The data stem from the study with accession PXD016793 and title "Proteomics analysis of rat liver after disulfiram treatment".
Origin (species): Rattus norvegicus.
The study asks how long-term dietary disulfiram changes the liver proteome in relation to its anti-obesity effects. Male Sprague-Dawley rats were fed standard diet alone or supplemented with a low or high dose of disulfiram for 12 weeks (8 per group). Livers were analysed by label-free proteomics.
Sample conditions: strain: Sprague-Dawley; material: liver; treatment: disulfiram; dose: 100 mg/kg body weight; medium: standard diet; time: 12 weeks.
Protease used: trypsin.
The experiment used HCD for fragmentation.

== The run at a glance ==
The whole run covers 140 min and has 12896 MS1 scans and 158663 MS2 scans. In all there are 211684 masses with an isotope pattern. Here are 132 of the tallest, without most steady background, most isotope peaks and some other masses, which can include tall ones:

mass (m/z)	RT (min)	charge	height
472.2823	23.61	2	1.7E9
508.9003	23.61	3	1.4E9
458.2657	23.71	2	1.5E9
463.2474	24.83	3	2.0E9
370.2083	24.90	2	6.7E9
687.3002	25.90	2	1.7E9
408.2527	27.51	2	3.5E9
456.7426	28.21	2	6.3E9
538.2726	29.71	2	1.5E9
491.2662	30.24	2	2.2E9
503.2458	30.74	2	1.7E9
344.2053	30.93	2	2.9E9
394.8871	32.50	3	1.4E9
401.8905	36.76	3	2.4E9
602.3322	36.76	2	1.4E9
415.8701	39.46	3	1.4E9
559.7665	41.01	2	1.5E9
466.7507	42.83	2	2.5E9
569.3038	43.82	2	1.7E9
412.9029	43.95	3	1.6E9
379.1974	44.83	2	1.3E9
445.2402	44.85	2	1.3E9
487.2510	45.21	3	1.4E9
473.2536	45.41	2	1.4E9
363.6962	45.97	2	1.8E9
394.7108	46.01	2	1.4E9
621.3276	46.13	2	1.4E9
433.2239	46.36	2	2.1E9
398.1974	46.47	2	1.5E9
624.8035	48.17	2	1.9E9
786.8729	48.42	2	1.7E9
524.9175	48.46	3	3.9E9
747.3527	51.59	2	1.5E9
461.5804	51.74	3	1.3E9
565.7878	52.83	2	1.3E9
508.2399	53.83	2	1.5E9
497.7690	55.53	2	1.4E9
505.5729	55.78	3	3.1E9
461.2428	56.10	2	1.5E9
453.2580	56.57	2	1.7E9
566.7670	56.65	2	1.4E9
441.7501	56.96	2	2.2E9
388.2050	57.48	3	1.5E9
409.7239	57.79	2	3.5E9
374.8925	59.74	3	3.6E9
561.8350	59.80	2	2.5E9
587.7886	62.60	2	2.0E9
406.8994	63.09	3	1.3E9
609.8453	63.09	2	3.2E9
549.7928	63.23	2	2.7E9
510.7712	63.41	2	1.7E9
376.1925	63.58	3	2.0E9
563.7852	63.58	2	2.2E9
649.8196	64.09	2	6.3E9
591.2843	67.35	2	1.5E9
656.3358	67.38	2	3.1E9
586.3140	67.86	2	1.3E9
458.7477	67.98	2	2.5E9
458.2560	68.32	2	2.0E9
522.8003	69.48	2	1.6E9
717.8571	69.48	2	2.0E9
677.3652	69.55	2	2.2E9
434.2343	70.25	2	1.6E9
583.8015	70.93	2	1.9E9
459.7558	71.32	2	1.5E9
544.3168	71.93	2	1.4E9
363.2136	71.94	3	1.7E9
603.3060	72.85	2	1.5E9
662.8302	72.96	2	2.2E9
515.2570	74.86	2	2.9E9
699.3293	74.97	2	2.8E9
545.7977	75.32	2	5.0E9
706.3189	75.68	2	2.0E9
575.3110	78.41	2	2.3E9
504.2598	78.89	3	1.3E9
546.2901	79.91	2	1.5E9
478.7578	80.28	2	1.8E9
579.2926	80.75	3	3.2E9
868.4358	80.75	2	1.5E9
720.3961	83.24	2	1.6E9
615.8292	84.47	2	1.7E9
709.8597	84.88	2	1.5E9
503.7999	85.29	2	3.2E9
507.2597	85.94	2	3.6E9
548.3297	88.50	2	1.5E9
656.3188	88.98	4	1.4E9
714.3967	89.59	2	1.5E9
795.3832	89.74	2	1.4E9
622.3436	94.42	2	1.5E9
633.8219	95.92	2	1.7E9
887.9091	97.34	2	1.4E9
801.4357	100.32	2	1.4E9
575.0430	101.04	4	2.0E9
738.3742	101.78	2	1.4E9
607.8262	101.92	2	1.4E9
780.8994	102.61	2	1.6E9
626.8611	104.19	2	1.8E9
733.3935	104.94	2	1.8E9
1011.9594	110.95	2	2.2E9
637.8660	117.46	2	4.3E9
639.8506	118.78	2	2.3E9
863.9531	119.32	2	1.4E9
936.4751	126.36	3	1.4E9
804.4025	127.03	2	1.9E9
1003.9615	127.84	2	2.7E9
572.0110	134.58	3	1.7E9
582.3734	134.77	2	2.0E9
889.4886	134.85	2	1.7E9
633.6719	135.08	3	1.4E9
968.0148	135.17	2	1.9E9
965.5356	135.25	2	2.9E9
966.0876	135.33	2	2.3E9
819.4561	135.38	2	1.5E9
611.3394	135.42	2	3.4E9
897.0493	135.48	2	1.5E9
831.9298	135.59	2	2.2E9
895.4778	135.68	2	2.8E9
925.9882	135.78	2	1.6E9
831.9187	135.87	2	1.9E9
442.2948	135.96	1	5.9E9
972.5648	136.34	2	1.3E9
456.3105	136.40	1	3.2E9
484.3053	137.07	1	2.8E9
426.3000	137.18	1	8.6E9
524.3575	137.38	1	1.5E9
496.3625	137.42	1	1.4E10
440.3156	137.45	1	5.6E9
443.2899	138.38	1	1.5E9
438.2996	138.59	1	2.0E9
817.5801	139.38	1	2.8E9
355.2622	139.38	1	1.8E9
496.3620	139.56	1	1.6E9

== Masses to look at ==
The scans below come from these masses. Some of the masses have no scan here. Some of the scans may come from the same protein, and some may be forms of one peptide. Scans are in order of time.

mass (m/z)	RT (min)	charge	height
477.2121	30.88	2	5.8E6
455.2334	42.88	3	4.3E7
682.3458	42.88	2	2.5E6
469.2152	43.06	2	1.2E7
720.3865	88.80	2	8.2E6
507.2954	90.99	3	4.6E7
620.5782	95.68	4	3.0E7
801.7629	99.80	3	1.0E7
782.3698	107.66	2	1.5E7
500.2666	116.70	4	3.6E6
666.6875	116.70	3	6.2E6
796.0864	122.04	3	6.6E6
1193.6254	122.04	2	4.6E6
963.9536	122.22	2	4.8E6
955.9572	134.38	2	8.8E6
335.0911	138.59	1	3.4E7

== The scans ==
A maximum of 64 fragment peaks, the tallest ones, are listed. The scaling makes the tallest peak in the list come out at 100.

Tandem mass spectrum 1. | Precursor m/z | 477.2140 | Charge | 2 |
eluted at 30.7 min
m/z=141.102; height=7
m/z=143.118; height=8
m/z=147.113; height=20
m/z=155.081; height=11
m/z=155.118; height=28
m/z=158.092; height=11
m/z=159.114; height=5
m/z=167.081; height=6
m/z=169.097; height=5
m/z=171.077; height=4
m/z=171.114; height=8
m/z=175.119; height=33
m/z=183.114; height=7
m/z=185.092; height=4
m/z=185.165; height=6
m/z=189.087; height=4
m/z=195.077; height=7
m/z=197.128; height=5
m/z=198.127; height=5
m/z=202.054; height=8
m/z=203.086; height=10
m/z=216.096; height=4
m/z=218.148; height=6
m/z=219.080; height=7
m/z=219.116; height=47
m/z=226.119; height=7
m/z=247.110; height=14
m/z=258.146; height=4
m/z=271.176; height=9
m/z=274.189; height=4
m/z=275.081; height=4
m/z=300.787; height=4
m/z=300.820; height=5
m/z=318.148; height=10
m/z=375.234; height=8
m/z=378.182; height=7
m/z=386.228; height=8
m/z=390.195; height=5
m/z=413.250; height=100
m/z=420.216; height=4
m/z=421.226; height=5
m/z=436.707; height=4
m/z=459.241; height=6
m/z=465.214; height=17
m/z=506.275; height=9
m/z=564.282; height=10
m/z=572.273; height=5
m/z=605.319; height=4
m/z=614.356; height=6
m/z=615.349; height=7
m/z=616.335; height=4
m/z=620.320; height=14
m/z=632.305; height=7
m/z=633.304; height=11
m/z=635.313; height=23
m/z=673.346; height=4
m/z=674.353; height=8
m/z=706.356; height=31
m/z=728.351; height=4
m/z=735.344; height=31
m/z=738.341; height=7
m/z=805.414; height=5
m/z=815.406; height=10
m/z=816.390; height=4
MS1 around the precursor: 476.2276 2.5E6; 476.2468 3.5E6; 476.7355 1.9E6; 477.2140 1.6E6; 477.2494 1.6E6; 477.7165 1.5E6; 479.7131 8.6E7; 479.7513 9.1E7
Potential peptides:
1) AM(ox)DNMTVR [secure, 99%]
From: Adrenodoxin, mitochondrial (Fdx1, P24483)
Ion assignments:
175.119  y1
735.344  y6
620.320  y5
155.081  b2-CH4SO
158.092  y1-NH3
506.275  y4
375.234  y3
219.080  b2
274.189  y2

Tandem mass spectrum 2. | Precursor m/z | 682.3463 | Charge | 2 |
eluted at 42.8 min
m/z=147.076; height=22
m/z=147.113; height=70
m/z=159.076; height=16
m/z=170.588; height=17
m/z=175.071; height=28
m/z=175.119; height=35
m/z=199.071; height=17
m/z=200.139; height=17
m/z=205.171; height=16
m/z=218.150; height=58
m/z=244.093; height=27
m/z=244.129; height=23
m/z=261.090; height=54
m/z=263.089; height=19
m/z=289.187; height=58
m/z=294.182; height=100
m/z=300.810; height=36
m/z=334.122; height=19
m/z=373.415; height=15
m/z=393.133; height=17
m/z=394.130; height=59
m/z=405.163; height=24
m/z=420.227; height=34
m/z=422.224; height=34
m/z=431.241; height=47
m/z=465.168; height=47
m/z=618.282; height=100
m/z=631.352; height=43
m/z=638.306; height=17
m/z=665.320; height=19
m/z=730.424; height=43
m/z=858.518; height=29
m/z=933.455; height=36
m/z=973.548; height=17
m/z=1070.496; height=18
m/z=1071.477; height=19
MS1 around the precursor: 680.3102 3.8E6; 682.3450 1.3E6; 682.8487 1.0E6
Potential peptides:
1) SSSEDKVTVHFK [secure, 99%]
From: Adrenodoxin, mitochondrial (Fdx1, P24483)
Ion assignments:
294.182  y2
147.113  y1
431.241  y3
730.424  y6
631.352  y5
933.455  b9
858.518  y7
175.071  b2
244.093  b3-H2O
147.076  a2
973.548  y8

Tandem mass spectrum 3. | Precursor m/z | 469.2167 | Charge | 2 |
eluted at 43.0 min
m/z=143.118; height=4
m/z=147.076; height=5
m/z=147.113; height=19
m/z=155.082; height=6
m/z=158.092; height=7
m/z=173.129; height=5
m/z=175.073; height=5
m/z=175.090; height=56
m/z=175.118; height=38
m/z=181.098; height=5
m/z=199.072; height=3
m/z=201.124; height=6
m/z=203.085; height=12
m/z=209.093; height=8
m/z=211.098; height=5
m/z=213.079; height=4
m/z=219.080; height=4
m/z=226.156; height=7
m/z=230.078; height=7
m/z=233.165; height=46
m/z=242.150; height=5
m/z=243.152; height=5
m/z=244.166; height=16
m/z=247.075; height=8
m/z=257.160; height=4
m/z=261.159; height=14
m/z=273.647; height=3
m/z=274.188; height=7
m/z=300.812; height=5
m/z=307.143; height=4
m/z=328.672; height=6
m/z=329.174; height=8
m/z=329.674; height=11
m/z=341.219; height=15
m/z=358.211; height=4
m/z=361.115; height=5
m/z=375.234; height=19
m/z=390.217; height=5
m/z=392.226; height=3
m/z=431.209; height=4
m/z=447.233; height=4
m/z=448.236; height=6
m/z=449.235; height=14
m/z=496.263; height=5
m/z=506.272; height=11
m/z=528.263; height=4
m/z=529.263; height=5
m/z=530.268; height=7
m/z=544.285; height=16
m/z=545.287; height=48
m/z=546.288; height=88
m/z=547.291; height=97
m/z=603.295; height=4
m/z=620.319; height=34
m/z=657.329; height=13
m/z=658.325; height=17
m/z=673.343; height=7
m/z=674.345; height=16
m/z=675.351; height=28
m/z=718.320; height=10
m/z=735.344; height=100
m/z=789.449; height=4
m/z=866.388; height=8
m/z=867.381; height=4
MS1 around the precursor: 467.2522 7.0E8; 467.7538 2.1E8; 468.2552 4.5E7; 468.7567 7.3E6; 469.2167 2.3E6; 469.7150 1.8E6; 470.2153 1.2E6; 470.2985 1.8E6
Compared with scan 1, the neutral mass is about 15.99 Da lighter. Recurring here: scan 1's y1, y2, y3, y4, y5 and y6. Moved by the same mass: scan 1's b2 to 203.085.
Potential peptides:
1) AMDNMTVR [secure, 99%]
From: Adrenodoxin, mitochondrial (Fdx1, P24483)
Ion assignments:
735.344  y6
175.090  a2
175.118  y1
620.319  y5
375.234  y3
203.085  b2
506.272  y4
718.320  y6-NH3
866.388  y7
274.188  y2
158.092  y1-NH3
361.115  internal MDN
603.295  y5-NH3
257.160  y2-NH3
358.211  y3-NH3

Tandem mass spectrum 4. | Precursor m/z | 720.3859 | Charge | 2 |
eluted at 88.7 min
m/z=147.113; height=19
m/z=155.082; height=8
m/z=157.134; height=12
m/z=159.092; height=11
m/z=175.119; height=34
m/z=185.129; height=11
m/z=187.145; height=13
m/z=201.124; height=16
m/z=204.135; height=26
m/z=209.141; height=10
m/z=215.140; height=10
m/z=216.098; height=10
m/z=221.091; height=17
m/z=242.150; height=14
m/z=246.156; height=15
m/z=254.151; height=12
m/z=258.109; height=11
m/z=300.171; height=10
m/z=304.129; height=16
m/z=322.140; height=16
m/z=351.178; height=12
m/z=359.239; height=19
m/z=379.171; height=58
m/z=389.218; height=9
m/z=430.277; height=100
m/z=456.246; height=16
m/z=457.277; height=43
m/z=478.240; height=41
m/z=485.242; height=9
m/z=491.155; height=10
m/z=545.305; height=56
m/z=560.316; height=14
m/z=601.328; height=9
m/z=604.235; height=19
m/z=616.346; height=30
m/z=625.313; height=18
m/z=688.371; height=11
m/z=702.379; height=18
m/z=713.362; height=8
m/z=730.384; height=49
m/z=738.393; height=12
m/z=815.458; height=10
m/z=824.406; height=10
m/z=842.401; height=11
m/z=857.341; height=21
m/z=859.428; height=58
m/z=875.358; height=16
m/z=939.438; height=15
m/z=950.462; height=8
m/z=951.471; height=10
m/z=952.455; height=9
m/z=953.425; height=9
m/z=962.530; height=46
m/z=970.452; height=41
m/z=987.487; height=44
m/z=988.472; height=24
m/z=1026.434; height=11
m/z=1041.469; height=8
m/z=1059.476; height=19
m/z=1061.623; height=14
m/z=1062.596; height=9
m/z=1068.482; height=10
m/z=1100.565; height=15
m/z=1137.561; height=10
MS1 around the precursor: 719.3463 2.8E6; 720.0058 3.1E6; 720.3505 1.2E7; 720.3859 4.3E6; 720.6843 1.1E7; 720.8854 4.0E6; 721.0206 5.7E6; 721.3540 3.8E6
Potential peptides:
1) (ac)-AQHVFLTGSPGVGK [secure, 99%]
From: AAA+ ATPase domain-containing protein (Ntpcr, A6KJ39)
Ion assignments:
379.171  b3
962.530  y10
457.277  y5
478.240  b4
204.135  y2
147.113  y1
625.313  b5
702.379  y8
254.151  internal PGV
351.178  a3
738.393  b6
815.458  y9
1137.561  b11
601.328  y7

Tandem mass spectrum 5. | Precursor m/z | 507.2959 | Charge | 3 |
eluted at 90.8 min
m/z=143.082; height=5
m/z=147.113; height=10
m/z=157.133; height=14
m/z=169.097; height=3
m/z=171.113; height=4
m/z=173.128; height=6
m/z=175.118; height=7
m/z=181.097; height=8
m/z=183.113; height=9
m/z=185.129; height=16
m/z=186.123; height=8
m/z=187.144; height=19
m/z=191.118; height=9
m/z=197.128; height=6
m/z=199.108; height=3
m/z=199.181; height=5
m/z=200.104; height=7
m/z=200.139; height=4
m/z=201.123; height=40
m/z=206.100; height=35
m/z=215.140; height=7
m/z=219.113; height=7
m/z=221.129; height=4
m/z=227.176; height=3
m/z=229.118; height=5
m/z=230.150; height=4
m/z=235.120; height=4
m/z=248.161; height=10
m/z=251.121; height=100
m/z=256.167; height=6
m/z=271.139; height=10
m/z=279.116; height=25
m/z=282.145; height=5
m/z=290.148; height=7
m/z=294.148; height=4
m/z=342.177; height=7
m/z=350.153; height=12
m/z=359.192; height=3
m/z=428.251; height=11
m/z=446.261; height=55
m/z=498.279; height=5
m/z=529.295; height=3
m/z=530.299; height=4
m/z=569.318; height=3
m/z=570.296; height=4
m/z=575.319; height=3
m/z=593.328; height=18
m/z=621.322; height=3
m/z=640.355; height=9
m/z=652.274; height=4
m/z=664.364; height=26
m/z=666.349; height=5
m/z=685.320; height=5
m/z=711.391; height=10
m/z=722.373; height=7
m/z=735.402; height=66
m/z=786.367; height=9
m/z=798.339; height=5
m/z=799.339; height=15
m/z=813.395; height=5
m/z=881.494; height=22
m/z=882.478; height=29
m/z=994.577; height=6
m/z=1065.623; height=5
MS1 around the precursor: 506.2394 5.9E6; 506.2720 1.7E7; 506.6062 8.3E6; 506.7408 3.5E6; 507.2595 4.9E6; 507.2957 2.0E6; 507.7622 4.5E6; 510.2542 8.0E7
Potential peptides:
1) LAAAQAIGLAAAHSVR [probable, 90%]
From: Biogenesis of lysosome-related organelles complex 1 subunit 3 (Bloc1s3, D4A3V6)
Ion assignments:
881.494  y9
185.129  b2
157.133  a2
711.391  y7
640.355  y6
175.118  y1
256.167  b3
994.577  y10
498.279  y4
1065.623  y11
569.318  y5
Likely interfering peptide: MFAAFPTTK (2+), giving y1 147.113, y2 248.161, b2 279.116, b3 350.153, y4 446.261, y5 593.328, y6 664.364, y7 735.402, y8 882.478

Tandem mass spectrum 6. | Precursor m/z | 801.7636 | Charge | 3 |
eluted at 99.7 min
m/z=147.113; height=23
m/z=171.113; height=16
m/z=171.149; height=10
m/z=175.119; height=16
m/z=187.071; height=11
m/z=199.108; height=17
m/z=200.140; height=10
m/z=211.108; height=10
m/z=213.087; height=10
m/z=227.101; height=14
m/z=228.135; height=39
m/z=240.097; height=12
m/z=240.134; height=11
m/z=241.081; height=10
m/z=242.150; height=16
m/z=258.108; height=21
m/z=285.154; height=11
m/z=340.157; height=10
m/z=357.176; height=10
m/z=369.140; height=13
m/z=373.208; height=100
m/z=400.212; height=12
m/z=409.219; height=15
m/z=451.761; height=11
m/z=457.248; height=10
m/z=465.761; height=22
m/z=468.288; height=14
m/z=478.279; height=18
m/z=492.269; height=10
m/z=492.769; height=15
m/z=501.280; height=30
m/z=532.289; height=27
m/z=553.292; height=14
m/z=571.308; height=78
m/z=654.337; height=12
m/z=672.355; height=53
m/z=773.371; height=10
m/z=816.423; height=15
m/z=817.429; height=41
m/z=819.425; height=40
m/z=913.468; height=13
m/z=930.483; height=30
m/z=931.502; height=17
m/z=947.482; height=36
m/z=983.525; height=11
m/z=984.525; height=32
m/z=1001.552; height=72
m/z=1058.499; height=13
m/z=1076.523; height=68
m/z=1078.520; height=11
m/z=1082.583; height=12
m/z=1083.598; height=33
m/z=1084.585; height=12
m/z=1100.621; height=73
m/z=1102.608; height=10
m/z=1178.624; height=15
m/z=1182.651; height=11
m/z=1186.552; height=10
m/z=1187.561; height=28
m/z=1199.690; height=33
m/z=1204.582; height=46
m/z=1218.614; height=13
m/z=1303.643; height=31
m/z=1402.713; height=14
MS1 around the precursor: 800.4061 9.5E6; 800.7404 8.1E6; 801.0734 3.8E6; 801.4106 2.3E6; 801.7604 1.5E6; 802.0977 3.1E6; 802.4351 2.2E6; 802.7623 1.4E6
Potential peptides:
1) QVIHPNQIAVVQEQFTPTPEK [secure, 99%]
From: Citramalyl-CoA lyase, mitochondrial (Clybl, Q5I0K3)
Ion assignments:
373.208  y3
571.308  y5
1100.621  b10
1001.552  b9
1076.523  y9
672.355  y6
1204.582  y10
817.429  b7
819.425  y7
228.135  b2
947.482  y8
1199.690  b11
1083.598  b10-NH3
984.525  b9-NH3
1303.643  y11
501.280  b9²⁺
1187.561  y10-NH3
147.113  y1
465.761  b8²⁺
258.108  internal QE
478.279  b4
199.108  internal TP
171.113  internal AV
242.150  internal QI
492.769  b9-NH3²⁺
409.219  b7²⁺
1402.713  y12
227.101  internal PE
553.292  y5-H2O
400.212  b7-H2O²⁺
240.097  internal QE-H2O
1182.651  b11-NH3
492.269  b9-H2O²⁺
357.176  internal VQE
457.248  b8-NH3²⁺
200.140  a2
211.108  b2-NH3

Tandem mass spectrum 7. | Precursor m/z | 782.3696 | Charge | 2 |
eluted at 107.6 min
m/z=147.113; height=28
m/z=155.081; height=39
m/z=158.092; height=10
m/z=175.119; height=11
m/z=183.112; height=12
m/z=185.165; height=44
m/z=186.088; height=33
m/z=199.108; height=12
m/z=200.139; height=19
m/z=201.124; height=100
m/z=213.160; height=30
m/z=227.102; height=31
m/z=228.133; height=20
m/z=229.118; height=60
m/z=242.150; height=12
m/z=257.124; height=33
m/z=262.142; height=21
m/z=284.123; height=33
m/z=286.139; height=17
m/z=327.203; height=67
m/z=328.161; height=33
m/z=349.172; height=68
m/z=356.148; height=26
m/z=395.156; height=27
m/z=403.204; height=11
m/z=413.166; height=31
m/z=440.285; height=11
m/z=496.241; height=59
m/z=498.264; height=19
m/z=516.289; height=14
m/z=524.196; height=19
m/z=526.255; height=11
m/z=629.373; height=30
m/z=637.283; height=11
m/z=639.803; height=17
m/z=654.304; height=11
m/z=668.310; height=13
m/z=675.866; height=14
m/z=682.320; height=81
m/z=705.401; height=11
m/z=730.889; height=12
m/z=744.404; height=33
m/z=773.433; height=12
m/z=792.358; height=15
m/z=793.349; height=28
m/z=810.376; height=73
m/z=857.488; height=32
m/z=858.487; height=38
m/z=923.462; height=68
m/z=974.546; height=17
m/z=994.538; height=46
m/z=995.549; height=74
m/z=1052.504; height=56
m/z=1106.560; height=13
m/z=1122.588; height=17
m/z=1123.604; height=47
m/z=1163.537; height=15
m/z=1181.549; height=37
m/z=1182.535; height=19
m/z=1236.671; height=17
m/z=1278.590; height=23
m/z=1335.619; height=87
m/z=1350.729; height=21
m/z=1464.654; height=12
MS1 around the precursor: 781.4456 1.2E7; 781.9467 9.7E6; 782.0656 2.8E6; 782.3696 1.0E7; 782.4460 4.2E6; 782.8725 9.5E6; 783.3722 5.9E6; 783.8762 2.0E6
Potential peptides:
1) VEGPEEIQWFSDK [secure, 99%]
From: Citramalyl-CoA lyase, mitochondrial (Clybl, Q5I0K3)
Ion assignments:
201.124  a2
1335.619  y11
682.320  y5
810.376  y6
923.462  y7
349.172  y3
229.118  b2
496.241  y4
1052.504  y8
155.081  internal GP
1181.549  y9
284.123  internal EGP
227.102  internal PE
413.166  internal EGPE
147.113  y1
793.349  y6-NH3
1278.590  y10
262.142  y2
286.139  b3
639.803  y10²⁺
1163.537  y9-H2O
668.310  y11²⁺
242.150  internal IQ
199.108  internal PE-CO
1464.654  y12
Likely interfering peptide: LVNLQHLDLLNNR (2+), giving y1 175.119, b2 213.160, b3 327.203, y3 403.204, b4 440.285, y4 516.289, y5 629.373, b6 705.401, y6 744.404, y7 857.488, y8 994.538

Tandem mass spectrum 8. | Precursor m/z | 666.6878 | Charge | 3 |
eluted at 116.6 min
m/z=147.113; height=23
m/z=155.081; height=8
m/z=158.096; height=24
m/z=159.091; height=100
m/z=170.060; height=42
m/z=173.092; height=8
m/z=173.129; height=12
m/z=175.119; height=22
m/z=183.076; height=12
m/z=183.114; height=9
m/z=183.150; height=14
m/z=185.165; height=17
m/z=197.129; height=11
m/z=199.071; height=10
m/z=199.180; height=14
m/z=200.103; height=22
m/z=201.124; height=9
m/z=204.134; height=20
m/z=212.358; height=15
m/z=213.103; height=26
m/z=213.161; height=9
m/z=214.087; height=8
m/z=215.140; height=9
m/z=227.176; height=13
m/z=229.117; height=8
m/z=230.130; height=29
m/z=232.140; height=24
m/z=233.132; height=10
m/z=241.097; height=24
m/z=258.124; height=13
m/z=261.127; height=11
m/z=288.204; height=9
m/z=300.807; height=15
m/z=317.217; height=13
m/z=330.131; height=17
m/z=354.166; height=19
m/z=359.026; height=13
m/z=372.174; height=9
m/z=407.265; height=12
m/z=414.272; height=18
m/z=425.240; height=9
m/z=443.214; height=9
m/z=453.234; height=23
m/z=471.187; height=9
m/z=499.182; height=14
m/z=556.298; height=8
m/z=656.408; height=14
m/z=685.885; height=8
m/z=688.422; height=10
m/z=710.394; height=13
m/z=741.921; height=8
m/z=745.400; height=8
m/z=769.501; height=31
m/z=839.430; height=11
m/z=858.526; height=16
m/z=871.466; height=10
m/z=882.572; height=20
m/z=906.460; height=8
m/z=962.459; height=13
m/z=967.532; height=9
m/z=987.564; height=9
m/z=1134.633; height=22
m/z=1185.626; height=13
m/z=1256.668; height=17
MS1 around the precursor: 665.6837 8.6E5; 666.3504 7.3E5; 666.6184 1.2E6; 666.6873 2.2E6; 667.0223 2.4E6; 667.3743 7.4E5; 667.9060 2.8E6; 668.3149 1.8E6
Potential peptides:
1) WAEELIAAFKEHQQLGK [secure, 99%]
From: Citramalyl-CoA lyase, mitochondrial (Clybl, Q5I0K3)
Ion assignments:
159.091  W immonium
230.130  a2
147.113  y1
204.134  y2
354.166  internal EEL-H2O
330.131  internal AEE
1256.668  y11
1185.626  y10
317.217  y3
258.124  b2
710.394  y6
839.430  y7
372.174  internal EEL
443.214  internal AEEL
967.532  y8
741.921  y13²⁺
556.298  y5-NH3

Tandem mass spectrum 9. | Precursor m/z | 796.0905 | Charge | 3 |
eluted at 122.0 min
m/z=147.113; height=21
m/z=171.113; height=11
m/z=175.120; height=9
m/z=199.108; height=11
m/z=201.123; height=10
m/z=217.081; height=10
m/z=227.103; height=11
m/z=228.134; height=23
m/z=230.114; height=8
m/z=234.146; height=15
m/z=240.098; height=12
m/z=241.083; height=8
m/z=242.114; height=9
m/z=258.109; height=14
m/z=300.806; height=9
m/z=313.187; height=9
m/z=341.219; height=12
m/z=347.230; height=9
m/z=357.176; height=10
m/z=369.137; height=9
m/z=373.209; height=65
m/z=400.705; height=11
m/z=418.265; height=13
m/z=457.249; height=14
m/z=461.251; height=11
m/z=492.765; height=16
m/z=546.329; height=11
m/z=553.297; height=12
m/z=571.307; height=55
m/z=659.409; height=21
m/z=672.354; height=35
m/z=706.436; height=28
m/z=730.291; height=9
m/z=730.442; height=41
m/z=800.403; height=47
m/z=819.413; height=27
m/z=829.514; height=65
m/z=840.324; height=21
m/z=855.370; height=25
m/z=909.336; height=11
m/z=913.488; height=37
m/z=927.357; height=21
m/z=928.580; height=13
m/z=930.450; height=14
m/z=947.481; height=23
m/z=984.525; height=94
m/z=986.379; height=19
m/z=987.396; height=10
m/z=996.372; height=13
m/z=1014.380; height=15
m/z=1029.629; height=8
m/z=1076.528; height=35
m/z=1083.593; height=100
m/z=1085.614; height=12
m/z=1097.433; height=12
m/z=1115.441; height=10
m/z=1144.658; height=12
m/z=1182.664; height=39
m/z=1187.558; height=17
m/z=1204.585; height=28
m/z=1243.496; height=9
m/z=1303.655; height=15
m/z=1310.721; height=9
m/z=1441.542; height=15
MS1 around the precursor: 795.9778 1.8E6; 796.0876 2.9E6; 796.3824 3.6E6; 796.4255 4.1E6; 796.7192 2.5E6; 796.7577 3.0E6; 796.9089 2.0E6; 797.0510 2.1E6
Relative to scan 6, the neutral mass is about 17.02 Da lighter. Shared peaks include scan 6's y1, y3, y5, y7, y8, y9, y10 and y11. Moved by the same mass, divided by the ion's charge: scan 6's b4 to 461.251, b7 to 800.403, b7²⁺ to 400.705, b8²⁺ to 457.249, b9 to 984.525.
Potential peptides:
1) (pyro)-QVIHPNQIAVVQEQFTPTPEK [probable, 90%]
From: Citramalyl-CoA lyase, mitochondrial (Clybl, Q5I0K3)
Ion assignments:
1083.593  b10
984.525  b9
373.209  y3
571.307  y5
800.403  b7
1182.664  b11
913.488  b8
672.354  b6
1076.528  y9
1204.585  y10
819.413  y7
947.481  y8
228.134  internal VQ
147.113  y1
1187.558  y10-NH3
492.765  b9²⁺
1303.655  y11
930.450  y8-NH3
457.249  b8²⁺
258.109  internal QE
240.098  internal QE-H2O
553.297  y5-H2O
400.705  b7²⁺
227.103  internal PE
171.113  internal AV
461.251  b4
199.108  internal TP
357.176  internal VQE
1310.721  b12
313.187  internal QIA
230.114  internal QE-CO

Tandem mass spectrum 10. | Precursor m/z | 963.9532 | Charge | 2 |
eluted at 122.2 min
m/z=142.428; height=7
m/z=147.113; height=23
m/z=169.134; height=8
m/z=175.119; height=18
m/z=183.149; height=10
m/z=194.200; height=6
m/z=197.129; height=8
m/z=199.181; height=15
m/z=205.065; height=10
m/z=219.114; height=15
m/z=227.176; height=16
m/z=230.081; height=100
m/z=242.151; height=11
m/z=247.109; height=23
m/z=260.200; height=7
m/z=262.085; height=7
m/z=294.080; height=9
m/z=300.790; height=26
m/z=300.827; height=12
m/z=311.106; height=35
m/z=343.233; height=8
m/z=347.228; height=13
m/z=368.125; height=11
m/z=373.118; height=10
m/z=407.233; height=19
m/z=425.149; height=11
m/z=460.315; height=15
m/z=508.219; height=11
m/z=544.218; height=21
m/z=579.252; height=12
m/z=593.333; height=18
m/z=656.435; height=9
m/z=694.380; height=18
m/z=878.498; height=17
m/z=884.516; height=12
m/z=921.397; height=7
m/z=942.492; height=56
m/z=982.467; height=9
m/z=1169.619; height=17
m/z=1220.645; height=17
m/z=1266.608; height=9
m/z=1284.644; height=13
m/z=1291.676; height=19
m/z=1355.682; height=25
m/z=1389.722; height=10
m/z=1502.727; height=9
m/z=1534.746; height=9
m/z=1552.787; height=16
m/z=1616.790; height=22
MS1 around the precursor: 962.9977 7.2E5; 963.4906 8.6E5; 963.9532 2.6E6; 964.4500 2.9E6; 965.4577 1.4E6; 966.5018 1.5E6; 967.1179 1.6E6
Potential peptides:
1) YM(ox)GGFADNITFTSVM(ox)LK [secure, 99%]
From: NADH dehydrogenase [ubiquinone] 1 beta subcomplex subunit 3 (Ndufb3, A0A8I5Y9A4)
Ion assignments:
942.492  y8
311.106  b2
1355.682  y12
247.109  b2-CH4SO
147.113  y1
1616.790  y15
407.233  y3
593.333  y5
694.380  y6
878.498  y8-CH4SO
1169.619  y10
1220.645  y11-CH4SO
1552.787  y15-CH4SO
1284.644  y11
579.252  b6-CH4SO
368.125  b3
425.149  b4
508.219  b5-CH4SO
343.233  y3-CH4SO
262.085  internal M(ox)GG
260.200  y2

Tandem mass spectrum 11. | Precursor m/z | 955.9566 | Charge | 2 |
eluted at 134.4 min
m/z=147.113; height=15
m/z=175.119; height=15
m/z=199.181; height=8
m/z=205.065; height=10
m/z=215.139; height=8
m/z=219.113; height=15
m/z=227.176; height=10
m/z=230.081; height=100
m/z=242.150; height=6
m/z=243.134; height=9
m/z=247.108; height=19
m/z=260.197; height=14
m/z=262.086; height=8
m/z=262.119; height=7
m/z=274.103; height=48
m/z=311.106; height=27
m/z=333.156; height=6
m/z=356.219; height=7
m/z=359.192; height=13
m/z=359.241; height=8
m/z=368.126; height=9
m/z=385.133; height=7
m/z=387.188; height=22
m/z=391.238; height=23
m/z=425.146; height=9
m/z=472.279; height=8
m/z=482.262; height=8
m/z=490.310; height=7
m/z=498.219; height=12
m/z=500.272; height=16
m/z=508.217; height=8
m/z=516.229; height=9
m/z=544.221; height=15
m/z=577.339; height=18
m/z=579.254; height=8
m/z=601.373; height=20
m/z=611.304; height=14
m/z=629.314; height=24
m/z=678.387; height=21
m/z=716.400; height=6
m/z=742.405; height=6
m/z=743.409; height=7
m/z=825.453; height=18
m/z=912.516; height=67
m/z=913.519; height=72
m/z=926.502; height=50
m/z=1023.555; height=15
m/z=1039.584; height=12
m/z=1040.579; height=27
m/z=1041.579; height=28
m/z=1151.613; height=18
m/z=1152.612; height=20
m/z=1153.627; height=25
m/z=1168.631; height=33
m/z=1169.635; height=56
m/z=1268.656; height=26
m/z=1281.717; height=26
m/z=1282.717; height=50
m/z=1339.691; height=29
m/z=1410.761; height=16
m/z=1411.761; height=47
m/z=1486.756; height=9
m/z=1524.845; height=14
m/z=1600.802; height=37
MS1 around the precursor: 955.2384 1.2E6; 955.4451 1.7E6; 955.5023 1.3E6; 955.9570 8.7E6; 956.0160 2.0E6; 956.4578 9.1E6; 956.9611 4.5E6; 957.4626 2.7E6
Against scan 10, this peptide measures about 15.99 Da lighter. Recurring here: that scan's b2, b3, b4, y1 and y2. Moved by the same mass: that scan's y3 to 391.238, y5 to 577.339, y6 to 678.387, y8 to 926.502, y10 to 1153.627.
Potential peptides:
1) YM(ox)GGFADNITFTSVMLK [secure, 99%]
From: NADH dehydrogenase [ubiquinone] 1 beta subcomplex subunit 3 (Ndufb3, A0A8I5Y9A4)
Ion assignments:
926.502  y8
1600.802  y15
1339.691  y12
311.106  b2
1268.656  y11
1153.627  y10
391.238  y3
678.387  y6
247.108  b2-CH4SO
825.453  y7
577.339  y5
147.113  y1
260.197  y2
1039.584  y9
368.126  b3
425.146  b4
1486.756  y13
508.217  b5-CH4SO
262.086  internal M(ox)GG
579.254  b6-CH4SO
262.119  internal GGF
490.310  y4
333.156  internal GGFA

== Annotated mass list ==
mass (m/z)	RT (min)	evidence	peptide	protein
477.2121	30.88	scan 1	AM(ox)DNMTVR	Fdx1
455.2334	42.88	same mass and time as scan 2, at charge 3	SSSEDKVTVHFK	Fdx1
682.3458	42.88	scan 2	SSSEDKVTVHFK	Fdx1
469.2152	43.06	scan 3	AMDNMTVR	Fdx1
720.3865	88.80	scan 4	(ac)-AQHVFLTGSPGVGK	Ntpcr
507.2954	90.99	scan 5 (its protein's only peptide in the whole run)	LAAAQAIGLAAAHSVR	Bloc1s3 (rests on one peptide)
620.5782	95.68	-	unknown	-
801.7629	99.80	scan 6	QVIHPNQIAVVQEQFTPTPEK	Clybl
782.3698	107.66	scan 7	VEGPEEIQWFSDK	Clybl
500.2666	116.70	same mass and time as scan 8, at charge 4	WAEELIAAFKEHQQLGK	Clybl
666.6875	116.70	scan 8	WAEELIAAFKEHQQLGK	Clybl
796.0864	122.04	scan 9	(pyro)-QVIHPNQIAVVQEQFTPTPEK	Clybl
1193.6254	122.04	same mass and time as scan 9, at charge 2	(pyro)-QVIHPNQIAVVQEQFTPTPEK	Clybl
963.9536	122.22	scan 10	YM(ox)GGFADNITFTSVM(ox)LK	Ndufb3
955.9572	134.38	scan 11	YM(ox)GGFADNITFTSVMLK	Ndufb3
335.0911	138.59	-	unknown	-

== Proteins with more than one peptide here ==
- Scans 1, 2 and 3: 2 peptides of Adrenodoxin, mitochondrial (Fdx1, P24483). These scans cover residues 65-76 and 163-170 of its 188 residues.
- Scans 6, 7, 8 and 9: 3 peptides of Citramalyl-CoA lyase, mitochondrial (Clybl, Q5I0K3). These scans cover residues 136-148, 268-288 and 291-307 of its 338 residues.